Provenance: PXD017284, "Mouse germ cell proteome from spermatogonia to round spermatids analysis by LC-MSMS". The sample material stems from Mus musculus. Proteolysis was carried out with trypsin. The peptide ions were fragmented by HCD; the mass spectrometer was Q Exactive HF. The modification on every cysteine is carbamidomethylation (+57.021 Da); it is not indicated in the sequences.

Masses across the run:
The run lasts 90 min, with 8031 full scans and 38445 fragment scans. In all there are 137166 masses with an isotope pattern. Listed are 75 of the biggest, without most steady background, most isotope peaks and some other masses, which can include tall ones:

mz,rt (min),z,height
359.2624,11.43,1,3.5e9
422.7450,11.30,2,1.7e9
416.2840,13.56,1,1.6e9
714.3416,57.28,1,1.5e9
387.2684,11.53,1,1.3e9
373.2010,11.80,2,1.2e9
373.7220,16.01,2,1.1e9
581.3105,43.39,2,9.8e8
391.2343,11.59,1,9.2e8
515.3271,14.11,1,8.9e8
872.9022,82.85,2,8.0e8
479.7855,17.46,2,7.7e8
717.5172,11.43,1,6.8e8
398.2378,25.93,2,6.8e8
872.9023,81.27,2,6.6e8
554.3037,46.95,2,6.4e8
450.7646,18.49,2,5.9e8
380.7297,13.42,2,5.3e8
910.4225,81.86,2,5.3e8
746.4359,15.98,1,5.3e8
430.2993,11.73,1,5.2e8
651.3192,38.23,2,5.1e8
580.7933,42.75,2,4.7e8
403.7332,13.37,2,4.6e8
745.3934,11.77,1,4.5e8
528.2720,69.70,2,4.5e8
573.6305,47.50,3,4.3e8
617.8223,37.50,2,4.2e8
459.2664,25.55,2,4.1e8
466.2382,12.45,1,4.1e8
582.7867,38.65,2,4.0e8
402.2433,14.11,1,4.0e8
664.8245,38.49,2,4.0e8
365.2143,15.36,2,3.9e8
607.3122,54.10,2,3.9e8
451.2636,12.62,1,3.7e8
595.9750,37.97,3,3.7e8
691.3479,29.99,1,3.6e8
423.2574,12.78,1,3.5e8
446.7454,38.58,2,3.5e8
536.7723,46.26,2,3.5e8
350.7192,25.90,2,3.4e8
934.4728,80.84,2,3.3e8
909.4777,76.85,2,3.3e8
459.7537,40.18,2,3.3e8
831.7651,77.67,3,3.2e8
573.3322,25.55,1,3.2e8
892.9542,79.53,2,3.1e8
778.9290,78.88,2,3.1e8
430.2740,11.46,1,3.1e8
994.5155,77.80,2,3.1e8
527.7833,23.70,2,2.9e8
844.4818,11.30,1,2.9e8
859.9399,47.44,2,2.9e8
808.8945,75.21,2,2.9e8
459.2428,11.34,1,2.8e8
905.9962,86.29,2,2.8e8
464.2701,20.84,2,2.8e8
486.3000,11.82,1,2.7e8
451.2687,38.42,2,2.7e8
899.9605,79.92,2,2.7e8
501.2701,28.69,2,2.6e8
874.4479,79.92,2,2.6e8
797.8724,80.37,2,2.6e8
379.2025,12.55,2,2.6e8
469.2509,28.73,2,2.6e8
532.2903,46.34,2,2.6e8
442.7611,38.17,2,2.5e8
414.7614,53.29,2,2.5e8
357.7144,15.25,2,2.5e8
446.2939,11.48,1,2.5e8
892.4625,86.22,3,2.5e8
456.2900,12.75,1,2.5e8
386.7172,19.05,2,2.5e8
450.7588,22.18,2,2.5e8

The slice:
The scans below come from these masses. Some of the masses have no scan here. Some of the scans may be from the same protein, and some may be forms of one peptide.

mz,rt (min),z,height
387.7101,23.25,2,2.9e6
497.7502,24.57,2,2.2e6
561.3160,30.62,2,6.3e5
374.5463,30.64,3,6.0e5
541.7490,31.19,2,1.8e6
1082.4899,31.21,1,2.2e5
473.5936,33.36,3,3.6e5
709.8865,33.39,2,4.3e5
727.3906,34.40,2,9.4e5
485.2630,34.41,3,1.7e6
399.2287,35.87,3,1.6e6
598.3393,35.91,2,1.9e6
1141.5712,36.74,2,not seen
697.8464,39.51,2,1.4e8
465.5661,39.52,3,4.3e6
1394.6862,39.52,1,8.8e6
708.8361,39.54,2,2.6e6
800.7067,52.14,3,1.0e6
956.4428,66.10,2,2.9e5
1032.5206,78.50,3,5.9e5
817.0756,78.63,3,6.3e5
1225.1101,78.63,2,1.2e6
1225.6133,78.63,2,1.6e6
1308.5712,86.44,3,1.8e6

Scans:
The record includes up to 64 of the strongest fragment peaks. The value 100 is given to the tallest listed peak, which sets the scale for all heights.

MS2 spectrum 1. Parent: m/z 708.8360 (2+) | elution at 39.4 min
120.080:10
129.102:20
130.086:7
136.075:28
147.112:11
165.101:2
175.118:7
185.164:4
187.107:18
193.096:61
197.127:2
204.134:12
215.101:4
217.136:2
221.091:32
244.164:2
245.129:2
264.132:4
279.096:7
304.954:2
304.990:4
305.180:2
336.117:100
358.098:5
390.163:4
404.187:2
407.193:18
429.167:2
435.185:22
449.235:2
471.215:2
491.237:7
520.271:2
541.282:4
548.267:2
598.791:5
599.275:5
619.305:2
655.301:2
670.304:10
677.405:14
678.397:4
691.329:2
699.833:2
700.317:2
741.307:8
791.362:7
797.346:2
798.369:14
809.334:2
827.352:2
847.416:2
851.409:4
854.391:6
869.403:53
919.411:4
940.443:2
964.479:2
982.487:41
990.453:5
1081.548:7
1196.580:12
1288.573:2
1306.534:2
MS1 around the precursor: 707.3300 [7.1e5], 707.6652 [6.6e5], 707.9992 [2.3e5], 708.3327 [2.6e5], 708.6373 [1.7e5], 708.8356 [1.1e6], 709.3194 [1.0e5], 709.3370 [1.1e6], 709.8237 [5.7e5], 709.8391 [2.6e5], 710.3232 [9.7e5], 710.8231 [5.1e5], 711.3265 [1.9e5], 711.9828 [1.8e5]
ID: unassigned

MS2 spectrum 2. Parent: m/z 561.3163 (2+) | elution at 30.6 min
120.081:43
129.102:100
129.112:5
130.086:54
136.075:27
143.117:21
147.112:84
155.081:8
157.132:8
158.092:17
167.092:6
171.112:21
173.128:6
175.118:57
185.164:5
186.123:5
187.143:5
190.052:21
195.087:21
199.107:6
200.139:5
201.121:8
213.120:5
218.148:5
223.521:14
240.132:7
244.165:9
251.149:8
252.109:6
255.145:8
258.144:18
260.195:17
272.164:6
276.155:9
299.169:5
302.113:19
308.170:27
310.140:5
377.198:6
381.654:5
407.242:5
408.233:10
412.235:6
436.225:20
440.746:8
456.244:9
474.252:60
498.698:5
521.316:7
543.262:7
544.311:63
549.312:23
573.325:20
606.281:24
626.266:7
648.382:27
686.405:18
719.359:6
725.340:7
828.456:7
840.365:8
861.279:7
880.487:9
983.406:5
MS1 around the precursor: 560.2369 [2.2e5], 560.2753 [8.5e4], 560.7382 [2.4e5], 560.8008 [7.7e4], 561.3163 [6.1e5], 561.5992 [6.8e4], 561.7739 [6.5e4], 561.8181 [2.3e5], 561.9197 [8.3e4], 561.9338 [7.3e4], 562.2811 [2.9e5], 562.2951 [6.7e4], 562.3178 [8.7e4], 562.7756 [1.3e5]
ID: GAIGHIVPTEK
Assignment confidence: 99%
Ions assigned:
| m/z | ion |
|---|---|
| 129.102 | y1-H2O |
| 147.112 | y1 |
| 474.252 | y4 |
| 130.086 | y1-NH3 |
| 648.382 | b7 |
| 308.170 | int. IGH |
| 549.312 | b6 |
| 573.325 | y5 |
| 436.225 | b5 |
| 258.144 | y2-H2O |
| 686.405 | y6 |
| 408.233 | a5 |
| 456.244 | y4-H2O |
| 880.487 | y8 |
| 276.155 | y2 |
| 440.746 | y8++ |
| 521.316 | a6 |
| 377.198 | y3 |
| 412.235 | y7++ |
| 299.169 | b4 |
| 407.242 | int. GHIV |

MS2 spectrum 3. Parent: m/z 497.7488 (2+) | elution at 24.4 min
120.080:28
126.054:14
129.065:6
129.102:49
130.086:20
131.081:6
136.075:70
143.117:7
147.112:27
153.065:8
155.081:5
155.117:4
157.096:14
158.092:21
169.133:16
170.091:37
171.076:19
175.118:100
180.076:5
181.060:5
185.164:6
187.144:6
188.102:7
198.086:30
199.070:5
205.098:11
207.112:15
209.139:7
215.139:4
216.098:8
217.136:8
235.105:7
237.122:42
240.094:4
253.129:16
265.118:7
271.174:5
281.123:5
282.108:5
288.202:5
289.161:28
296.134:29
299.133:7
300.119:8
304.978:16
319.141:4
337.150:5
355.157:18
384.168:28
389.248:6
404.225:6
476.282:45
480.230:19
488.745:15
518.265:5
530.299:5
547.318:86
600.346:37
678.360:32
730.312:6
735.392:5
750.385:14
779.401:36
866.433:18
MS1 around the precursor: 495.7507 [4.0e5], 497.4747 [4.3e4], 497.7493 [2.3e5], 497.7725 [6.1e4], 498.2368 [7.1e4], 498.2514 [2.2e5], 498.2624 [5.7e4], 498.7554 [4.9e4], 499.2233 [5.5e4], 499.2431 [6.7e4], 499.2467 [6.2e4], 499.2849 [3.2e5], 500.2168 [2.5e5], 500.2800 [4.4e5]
ID: QSTMASTLR
Assignment confidence: 99%
Ions assigned:
| m/z | ion |
|---|---|
| 175.118 | y1 |
| 547.318 | y5 |
| 476.282 | y4 |
| 779.401 | y7 |
| 678.360 | y6 |
| 198.086 | b2-H2O |
| 158.092 | y1-NH3 |
| 866.433 | y8 |
| 488.745 | precursor-H2O++ |
| 216.098 | b2 |
| 300.119 | b3-NH3 |
| 299.133 | b3-H2O |
| 188.102 | a2 |
| 389.248 | y3 |
| 271.174 | y2-NH3 |
| 288.202 | y2 |
| 199.070 | b2-NH3 |

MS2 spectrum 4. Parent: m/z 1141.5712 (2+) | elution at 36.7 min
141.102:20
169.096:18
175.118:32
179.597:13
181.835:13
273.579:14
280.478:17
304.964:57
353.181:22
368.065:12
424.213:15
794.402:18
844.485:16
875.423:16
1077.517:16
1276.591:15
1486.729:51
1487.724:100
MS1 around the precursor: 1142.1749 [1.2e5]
ID: no reliable match

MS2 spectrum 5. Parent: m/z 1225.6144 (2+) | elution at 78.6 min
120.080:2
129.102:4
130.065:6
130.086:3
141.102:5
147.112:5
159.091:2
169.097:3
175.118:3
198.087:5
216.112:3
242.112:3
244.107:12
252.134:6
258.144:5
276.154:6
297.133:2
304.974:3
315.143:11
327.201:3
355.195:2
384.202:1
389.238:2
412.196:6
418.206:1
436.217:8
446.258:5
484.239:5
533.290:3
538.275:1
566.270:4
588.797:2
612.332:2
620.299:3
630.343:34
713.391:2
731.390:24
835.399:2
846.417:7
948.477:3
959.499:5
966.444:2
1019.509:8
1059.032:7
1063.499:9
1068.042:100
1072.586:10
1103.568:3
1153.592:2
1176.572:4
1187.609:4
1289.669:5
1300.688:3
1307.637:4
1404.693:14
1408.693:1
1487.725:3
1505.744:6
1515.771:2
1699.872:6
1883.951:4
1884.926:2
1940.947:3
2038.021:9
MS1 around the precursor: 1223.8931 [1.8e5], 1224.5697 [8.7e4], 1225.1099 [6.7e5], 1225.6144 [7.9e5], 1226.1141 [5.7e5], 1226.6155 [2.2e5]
ID: GWAPPGPSPSSGALDLLDTPSGLEK picked at isotope +1
Assignment confidence: 99%
Ions assigned:
| m/z | ion |
|---|---|
| 1068.042 | y22++ |
| 630.343 | y6 |
| 731.390 | y7 |
| 244.107 | b2 |
| 315.143 | b3 |
| 1072.586 | y10 |
| 2038.021 | y21 |
| 436.217 | int. PPGPS |
| 1019.509 | y21++ |
| 846.417 | y8 |
| 1059.032 | y22-H2O++ |
| 252.134 | int. PPG |
| 276.154 | y2 |
| 412.196 | b4 |
| 1699.872 | y17 |
| 147.112 | y1 |
| 484.239 | int. PSGLE |
| 258.144 | y2-H2O |
| 446.258 | y4 |
| 959.499 | y9 |
| 141.102 | int. AP-CO |
| 129.102 | y1-H2O |
| 1883.951 | y19 |
| 1187.609 | y11 |
| 566.270 | b6 |
| 1103.568 | y23++ |
| 169.097 | int. AP |
| 242.112 | int. GPS |
| 216.112 | a2 |
| 1300.688 | y12 |
| 130.086 | y1-NH3 |
| 533.290 | y5 |
| 612.332 | y6-H2O |
| 297.133 | b3-H2O |
| 389.238 | y3 |
| 159.091 | W immonium |
| 355.195 | int. PSGL |
| 1515.771 | y15 |
| 384.202 | a4 |
| 538.275 | a6 |

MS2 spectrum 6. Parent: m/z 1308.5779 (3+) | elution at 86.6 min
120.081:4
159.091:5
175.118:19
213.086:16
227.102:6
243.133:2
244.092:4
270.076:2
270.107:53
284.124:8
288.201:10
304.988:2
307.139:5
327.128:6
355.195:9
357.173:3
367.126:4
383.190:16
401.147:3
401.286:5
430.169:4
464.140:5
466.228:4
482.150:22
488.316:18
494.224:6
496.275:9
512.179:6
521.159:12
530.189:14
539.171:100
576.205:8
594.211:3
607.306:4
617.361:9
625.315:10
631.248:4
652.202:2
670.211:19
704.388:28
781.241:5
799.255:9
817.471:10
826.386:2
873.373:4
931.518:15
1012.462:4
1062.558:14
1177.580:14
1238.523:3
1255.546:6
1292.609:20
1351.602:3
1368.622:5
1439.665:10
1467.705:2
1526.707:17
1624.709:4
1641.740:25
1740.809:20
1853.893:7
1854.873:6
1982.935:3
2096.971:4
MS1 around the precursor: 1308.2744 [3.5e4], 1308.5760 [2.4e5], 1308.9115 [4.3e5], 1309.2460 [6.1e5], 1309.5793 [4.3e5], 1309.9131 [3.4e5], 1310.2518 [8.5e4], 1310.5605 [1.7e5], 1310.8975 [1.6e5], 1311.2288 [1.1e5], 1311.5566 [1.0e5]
ID: DNGPDGMEPEGVIESNWNEIVDSFDDMNLSESLLR
Assignment confidence: 98%
Ions assigned:
| m/z | ion |
|---|---|
| 539.171 | b6-NH3 |
| 270.107 | int. GPD |
| 704.388 | y6 |
| 1641.740 | y14 |
| 482.150 | b5-NH3 |
| 1740.809 | y15 |
| 1292.609 | y11 |
| 175.118 | y1 |
| 670.211 | b7-NH3 |
| 488.316 | y4 |
| 1526.707 | y13 |
| 213.086 | int. PD |
| 383.190 | int. PEGV |
| 931.518 | y8 |
| 1062.558 | y9 |
| 1177.580 | y10 |
| 530.189 | int. PDGME |
| 288.201 | y2 |
| 817.471 | y7 |
| 1439.665 | y12 |
| 625.315 | int. PEGVIE |
| 799.255 | b8-NH3 |
| 617.361 | y5 |
| 496.275 | int. PEGVI |
| 284.124 | int. PEG |
| 1853.893 | y16 |
| 327.128 | int. GPDG |
| 227.102 | int. EP |
| 401.286 | y3 |
| 159.091 | W immonium |
| 120.081 | F immonium |
| 2096.971 | y18 |
| 367.126 | b4-NH3 |
| 244.092 | int. NE |
| 430.169 | int. WNE |
| 1624.709 | y14-NH3 |
| 401.147 | int. PDGM |
| 1982.935 | y17 |
| 357.173 | int. NEI |
| 270.076 | b3-NH3 |
| 243.133 | int. IE |

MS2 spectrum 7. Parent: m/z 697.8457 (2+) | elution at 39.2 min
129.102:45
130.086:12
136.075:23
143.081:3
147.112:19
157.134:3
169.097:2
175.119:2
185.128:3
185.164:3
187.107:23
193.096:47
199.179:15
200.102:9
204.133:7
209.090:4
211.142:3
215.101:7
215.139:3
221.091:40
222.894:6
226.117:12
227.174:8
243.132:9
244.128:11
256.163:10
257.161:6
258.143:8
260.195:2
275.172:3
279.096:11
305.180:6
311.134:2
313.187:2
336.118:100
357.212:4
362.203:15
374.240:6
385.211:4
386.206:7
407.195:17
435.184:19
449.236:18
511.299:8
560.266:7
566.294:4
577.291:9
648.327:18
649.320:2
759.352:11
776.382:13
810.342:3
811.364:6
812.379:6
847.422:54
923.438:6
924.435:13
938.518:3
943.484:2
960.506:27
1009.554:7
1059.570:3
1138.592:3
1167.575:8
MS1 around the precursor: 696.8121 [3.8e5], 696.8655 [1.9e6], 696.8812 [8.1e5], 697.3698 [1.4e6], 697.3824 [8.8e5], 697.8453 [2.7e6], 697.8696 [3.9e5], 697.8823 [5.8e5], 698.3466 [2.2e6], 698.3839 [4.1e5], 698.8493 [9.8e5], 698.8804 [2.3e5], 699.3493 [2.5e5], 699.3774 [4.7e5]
ID: GYDVIAQAQSGTGK
Assignment confidence: 99%
Ions assigned:
| m/z | ion |
|---|---|
| 336.118 | b3 |
| 847.422 | y9 |
| 193.096 | a2 |
| 129.102 | y1-H2O |
| 221.091 | b2 |
| 960.506 | y10 |
| 136.075 | Y immonium |
| 187.107 | y2-NH3 |
| 147.112 | y1 |
| 435.184 | b4 |
| 449.236 | y5 |
| 648.327 | y7 |
| 362.203 | y4 |
| 776.382 | y8 |
| 130.086 | y1-NH3 |
| 759.352 | y8-NH3 |
| 279.096 | int. YD |
| 200.102 | int. AQ |
| 577.291 | y6 |
| 215.101 | int. DV |
| 560.266 | y6-NH3 |
| 204.133 | y2 |
| 305.180 | y3 |
| 157.134 | int. IA-CO |
| 1059.570 | y11 |
| 185.128 | int. IA |
| 943.484 | y10-NH3 |
| 313.187 | int. IAQ |

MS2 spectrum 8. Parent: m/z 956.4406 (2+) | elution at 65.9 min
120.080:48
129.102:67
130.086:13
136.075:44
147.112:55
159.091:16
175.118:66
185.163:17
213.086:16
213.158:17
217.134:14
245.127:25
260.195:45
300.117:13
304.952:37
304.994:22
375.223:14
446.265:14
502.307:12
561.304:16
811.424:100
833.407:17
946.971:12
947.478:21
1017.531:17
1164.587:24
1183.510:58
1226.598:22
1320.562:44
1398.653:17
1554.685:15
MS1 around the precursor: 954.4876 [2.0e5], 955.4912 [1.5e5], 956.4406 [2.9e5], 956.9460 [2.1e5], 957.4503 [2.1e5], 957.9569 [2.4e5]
ID: FPLSFHSDEYQDALSR
Assignment confidence: 90%
Ions assigned:
| m/z | ion |
|---|---|
| 175.118 | y1 |
| 1183.510 | y10 |
| 120.080 | F immonium |
| 136.075 | Y immonium |
| 1320.562 | y11 |
| 245.127 | b2 |
| 561.304 | y5 |
| 1554.685 | y13 |
| 446.265 | y4 |
| 217.134 | a2 |

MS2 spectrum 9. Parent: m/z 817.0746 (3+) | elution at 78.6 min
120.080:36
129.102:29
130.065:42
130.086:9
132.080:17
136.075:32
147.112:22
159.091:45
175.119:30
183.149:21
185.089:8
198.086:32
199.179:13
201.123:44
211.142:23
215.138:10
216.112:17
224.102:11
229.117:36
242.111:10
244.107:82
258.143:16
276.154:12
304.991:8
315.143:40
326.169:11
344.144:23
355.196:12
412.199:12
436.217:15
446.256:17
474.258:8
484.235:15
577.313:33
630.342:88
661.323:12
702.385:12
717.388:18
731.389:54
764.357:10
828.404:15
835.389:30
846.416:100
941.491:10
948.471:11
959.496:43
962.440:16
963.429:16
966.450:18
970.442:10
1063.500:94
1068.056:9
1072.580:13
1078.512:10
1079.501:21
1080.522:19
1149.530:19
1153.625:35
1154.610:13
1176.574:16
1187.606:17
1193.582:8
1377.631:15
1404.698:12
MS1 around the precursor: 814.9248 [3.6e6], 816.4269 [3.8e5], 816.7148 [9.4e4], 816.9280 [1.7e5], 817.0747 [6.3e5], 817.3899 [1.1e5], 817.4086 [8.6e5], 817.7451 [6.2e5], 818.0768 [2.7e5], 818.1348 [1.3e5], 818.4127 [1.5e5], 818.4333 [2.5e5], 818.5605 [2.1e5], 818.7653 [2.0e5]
ID: GWAPPGPSPSSGALDLLDTPSGLEK
Assignment confidence: 99%
Ions assigned:
| m/z | ion |
|---|---|
| 846.416 | y8 |
| 630.342 | y6 |
| 244.107 | b2 |
| 731.389 | y7 |
| 159.091 | W immonium |
| 201.123 | int. LD-CO |
| 959.496 | y9 |
| 315.143 | b3 |
| 229.117 | int. LD |
| 129.102 | y1-H2O |
| 147.112 | y1 |
| 1149.530 | b13 |
| 216.112 | a2 |
| 1187.606 | y11 |
| 446.256 | y4 |
| 258.143 | y2-H2O |
| 828.404 | y8-H2O |
| 484.235 | int. PSGLE |
| 1377.631 | b15 |
| 436.217 | int. PPGPS |
| 1072.580 | y10 |
| 412.199 | b4 |
| 276.154 | y2 |
| 355.196 | int. PSGL |
| 224.102 | int. GPS-H2O |
| 941.491 | y9-H2O |
| 242.111 | int. GPS |
| 130.086 | y1-NH3 |
| 185.089 | int. PS |

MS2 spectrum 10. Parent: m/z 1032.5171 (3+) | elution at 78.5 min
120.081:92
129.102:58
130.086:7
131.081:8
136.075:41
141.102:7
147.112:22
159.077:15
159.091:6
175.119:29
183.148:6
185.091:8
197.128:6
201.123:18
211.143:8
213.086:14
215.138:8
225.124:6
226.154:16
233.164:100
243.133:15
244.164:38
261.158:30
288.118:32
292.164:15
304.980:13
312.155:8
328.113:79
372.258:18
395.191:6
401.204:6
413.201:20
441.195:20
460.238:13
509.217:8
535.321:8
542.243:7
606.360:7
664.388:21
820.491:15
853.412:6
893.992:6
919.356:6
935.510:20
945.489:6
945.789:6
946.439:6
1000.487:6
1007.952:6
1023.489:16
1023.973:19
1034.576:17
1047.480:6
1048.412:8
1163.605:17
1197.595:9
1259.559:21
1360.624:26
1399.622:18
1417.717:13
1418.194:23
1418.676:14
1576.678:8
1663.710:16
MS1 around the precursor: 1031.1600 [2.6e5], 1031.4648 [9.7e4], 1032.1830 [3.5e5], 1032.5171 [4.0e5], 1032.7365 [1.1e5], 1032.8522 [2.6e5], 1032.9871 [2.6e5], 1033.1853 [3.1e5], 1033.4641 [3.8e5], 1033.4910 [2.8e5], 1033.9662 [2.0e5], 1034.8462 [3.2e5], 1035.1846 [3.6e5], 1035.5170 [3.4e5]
ID: FIPDDITFDDEPKDVALEVDLTAYKPK picked at isotope +1
Assignment confidence: 90%
Ions assigned:
| m/z | ion |
|---|---|
| 233.164 | a2 |
| 120.081 | F immonium |
| 328.113 | int. PDD |
| 129.102 | y1-H2O |
| 136.075 | Y immonium |
| 244.164 | y2 |
| 261.158 | b2 |
| 147.112 | y1 |
| 441.195 | int. IPDD |
| 935.510 | y8 |
| 372.258 | y3 |
| 1163.605 | y10 |
| 1034.576 | y9 |
| 226.154 | y2-H2O |
| 820.491 | y7 |
| 1417.717 | y25++ |
| 1197.595 | y21++ |
| 535.321 | y4 |
| 542.243 | int. PDDIT |
| 130.086 | y1-NH3 |
| 606.360 | y5 |
| 401.204 | int. DLTA |
| 893.992 | y16++ |

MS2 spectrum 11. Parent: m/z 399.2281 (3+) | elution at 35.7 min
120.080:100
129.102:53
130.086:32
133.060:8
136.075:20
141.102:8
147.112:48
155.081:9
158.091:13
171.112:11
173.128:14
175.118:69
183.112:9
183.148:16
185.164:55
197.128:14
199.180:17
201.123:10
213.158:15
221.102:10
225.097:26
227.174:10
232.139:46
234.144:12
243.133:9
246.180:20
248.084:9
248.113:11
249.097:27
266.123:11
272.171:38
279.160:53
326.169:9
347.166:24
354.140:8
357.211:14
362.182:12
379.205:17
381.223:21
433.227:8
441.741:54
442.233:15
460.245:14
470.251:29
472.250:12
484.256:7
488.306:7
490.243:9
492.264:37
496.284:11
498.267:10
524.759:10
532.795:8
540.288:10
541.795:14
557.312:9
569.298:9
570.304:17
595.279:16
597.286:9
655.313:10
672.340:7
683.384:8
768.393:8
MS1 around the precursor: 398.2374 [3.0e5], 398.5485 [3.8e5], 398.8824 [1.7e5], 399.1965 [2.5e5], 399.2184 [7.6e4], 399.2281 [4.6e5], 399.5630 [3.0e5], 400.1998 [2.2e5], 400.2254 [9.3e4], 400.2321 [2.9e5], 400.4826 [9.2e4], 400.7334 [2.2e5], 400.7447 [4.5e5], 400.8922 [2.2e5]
ID: IVTPLDERPR
Assignment confidence: 99%
Ions assigned:
| m/z | ion |
|---|---|
| 175.118 | y1 |
| 185.164 | a2 |
| 441.741 | y7++ |
| 279.160 | y4++ |
| 272.171 | y2 |
| 492.264 | y8++ |
| 213.158 | b2 |
| 541.795 | y9++ |
| 158.091 | y1-NH3 |
| 540.288 | y4-NH3 |
| 655.313 | y5-NH3 |
| 326.169 | int. PLD |
| 557.312 | y4 |
| 768.393 | y6-NH3 |
| 433.227 | y7-NH3++ |
| 532.795 | y9-H2O++ |
| 672.340 | y5 |

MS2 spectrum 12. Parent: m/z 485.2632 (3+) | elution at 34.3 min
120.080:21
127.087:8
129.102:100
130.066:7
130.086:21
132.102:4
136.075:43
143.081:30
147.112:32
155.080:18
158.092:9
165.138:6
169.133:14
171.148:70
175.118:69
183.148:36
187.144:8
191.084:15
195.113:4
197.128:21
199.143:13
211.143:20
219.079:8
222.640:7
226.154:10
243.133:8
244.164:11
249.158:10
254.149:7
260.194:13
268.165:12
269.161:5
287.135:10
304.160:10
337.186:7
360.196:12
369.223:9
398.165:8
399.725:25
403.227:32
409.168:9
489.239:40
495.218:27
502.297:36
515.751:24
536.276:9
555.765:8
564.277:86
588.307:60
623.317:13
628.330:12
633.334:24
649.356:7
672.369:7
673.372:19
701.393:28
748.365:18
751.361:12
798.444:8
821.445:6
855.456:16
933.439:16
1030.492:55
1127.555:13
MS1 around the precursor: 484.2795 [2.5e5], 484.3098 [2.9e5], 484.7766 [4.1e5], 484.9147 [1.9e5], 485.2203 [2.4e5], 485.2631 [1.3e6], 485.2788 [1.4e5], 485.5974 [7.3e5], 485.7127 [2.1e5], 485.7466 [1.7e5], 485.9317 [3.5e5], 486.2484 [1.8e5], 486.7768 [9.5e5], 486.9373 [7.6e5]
ID: VVKPPGQDMVVER
Assignment confidence: 99%
Ions assigned:
| m/z | ion |
|---|---|
| 564.277 | y10++ |
| 171.148 | a2 |
| 175.118 | y1 |
| 1030.492 | y9 |
| 502.297 | y4 |
| 403.227 | y3 |
| 495.218 | int. PPGQD |
| 515.751 | y9++ |
| 633.334 | y5 |
| 748.365 | y6 |
| 933.439 | y8 |
| 199.143 | b2 |
| 1127.555 | y10 |
| 628.330 | y11++ |
| 304.160 | y2 |
| 287.135 | y2-NH3 |
| 158.092 | y1-NH3 |
| 398.165 | int. PGQD |
| 555.765 | y10-NH3++ |
| 821.445 | b8 |

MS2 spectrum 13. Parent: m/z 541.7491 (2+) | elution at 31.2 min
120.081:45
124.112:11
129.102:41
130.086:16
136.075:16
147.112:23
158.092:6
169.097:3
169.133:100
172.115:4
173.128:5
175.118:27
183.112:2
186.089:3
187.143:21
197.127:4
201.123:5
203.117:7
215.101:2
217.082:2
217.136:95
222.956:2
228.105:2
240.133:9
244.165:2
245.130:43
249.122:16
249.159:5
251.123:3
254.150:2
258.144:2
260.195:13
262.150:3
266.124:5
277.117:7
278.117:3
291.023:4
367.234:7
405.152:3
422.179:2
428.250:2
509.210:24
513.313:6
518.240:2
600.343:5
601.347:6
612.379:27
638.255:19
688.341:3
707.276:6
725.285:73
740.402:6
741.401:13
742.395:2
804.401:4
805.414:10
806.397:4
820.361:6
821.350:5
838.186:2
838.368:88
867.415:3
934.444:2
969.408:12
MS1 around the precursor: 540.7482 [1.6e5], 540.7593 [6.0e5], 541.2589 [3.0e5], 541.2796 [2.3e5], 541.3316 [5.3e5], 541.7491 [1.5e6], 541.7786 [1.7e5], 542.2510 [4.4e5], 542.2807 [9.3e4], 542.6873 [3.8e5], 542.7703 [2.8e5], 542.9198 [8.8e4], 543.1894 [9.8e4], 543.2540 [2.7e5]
ID: LMLSESCSR
Assignment confidence: 99%
Ions assigned:
| m/z | ion |
|---|---|
| 217.136 | a2 |
| 838.368 | y7 |
| 725.285 | y6 |
| 245.130 | b2 |
| 175.118 | y1 |
| 509.210 | y4 |
| 638.255 | y5 |
| 969.408 | y8 |
| 820.361 | y7-H2O |
| 707.276 | y6-H2O |
| 158.092 | y1-NH3 |
| 201.123 | int. LS |
| 821.350 | b7 |
| 173.128 | int. LS-CO |
| 405.152 | y3-NH3 |
| 262.150 | y2 |
| 422.179 | y3 |
| 217.082 | int. SE |
| 183.112 | int. LS-H2O |

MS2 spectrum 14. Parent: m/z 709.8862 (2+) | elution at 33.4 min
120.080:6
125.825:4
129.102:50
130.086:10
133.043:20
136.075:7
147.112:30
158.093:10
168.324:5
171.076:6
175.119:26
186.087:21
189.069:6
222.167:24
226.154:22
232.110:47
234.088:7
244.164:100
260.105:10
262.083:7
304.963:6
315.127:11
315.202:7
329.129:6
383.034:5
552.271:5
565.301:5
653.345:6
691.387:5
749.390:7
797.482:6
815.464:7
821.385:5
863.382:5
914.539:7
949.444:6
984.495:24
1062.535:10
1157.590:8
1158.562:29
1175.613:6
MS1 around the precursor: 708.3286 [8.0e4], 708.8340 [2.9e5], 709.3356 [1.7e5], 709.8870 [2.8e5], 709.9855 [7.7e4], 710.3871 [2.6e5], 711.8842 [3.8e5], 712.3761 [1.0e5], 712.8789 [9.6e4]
ID: NAEVAHQAQLLPK
Assignment confidence: 99%
Ions assigned:
| m/z | ion |
|---|---|
| 244.164 | y2 |
| 129.102 | y1-H2O |
| 147.112 | y1 |
| 226.154 | y2-H2O |
| 186.087 | b2 |
| 315.127 | b3 |
| 158.093 | a2 |
| 1062.535 | b10 |
| 130.086 | y1-NH3 |
| 1157.590 | b11-H2O |
| 1175.613 | b11 |
| 797.482 | y7 |
| 949.444 | b9 |
| 821.385 | b8 |

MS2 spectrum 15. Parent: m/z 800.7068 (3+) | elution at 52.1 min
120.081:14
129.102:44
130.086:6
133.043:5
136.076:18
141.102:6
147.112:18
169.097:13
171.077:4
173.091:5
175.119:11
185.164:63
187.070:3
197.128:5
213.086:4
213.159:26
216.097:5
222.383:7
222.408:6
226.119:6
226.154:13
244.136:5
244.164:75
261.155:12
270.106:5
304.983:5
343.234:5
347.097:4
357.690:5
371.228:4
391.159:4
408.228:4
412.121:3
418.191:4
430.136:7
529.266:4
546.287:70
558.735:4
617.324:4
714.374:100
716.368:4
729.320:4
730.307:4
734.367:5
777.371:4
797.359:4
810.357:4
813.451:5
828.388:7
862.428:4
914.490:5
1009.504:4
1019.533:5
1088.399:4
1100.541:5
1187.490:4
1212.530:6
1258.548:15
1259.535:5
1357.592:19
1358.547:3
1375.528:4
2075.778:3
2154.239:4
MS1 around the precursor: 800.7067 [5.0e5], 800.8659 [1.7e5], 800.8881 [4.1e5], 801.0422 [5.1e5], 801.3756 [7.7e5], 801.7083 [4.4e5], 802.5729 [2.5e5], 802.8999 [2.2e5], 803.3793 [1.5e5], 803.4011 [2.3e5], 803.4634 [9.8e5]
ID: VIYDKDQFMCGETVPAPSTNK
Assignment confidence: 99%
Ions assigned:
| m/z | ion |
|---|---|
| 714.374 | y7 |
| 546.287 | y5 |
| 185.164 | a2 |
| 129.102 | y1-H2O |
| 213.159 | b2 |
| 1357.592 | b11 |
| 147.112 | y1 |
| 136.076 | Y immonium |
| 120.081 | F immonium |
| 169.097 | int. PA |
| 261.155 | y2 |
| 141.102 | int. PA-CO |
| 130.086 | y1-NH3 |
| 357.690 | y7++ |
| 216.097 | int. TN |
| 813.451 | y8 |
| 1100.541 | y11 |
| 914.490 | y9 |
| 133.043 | C(cam) immonium |
| 197.128 | int. VP |
| 173.091 | y3-NH3++ |
| 734.367 | b6 |
| 1009.504 | b8 |
| 862.428 | b7 |
| 617.324 | y6 |
| 391.159 | int. DQF |
| 716.368 | b6-H2O |
| 529.266 | y5-NH3 |
| 187.070 | int. GE |

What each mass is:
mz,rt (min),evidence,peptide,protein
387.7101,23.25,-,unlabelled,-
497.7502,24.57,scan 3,QSTMASTLR,Ccdc138
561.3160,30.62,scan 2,GAIGHIVPTEK,Wdfy4
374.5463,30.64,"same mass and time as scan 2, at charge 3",GAIGHIVPTEK,Wdfy4
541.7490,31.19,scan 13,LMLSESCSR,Zmym3
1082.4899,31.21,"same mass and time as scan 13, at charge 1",LMLSESCSR,Zmym3
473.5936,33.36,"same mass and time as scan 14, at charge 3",NAEVAHQAQLLPK,Wdfy4
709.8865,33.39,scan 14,NAEVAHQAQLLPK,Wdfy4
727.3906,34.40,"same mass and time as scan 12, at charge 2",VVKPPGQDMVVER,Ccdc138
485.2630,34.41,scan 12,VVKPPGQDMVVER,Ccdc138
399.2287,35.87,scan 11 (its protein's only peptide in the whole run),IVTPLDERPR,Sh3d19 (rests on one peptide)
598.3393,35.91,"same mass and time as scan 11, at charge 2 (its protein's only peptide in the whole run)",IVTPLDERPR,Sh3d19 (rests on one peptide)
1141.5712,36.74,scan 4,unlabelled,-
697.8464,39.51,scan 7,GYDVIAQAQSGTGK,Eif4a1 (or a close relative)
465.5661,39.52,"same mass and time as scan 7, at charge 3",GYDVIAQAQSGTGK,Eif4a1 (or a close relative)
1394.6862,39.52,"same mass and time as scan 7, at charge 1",GYDVIAQAQSGTGK,Eif4a1 (or a close relative)
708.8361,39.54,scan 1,unlabelled,-
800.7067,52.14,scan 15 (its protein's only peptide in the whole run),VIYDKDQFMCGETVPAPSTNK,Dph3 (rests on one peptide)
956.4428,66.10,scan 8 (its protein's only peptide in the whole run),FPLSFHSDEYQDALSR,Galns (rests on one peptide)
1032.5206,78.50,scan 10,FIPDDITFDDEPKDVALEVDLTAYKPK picked at isotope +1,Esf1
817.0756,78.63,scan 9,GWAPPGPSPSSGALDLLDTPSGLEK,Zmym3
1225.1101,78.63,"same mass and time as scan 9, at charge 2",GWAPPGPSPSSGALDLLDTPSGLEK,Zmym3
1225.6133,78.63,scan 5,GWAPPGPSPSSGALDLLDTPSGLEK picked at isotope +1,Zmym3
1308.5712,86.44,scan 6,DNGPDGMEPEGVIESNWNEIVDSFDDMNLSESLLR,Eif4a1

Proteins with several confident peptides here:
- Scans 2 and 14: 2 peptides of WD repeat- and FYVE domain-containing protein 4 (Wdfy4, E9Q2M9). These scans cover residues 1493-1505 and 2874-2884 of its 3183 residues.
- Scans 3 and 12: 2 peptides of Coiled-coil domain-containing protein 138 (Ccdc138, Q0VF22). These scans cover residues 5-17 and 457-465 of its 680 residues.
- Scans 5, 9 and 13: 2 peptides of Zinc finger MYM-type protein 3 (Zmym3, Q9JLM4). These scans cover residues 44-68 and 1043-1051 of its 1370 residues.
- Scans 6 and 7: 2 peptides of Eukaryotic initiation factor 4A-I (Eif4a1, P60843). These scans cover residues 11-45 and 69-82 of its 406 residues. 1 of the peptides could also come from a close relative.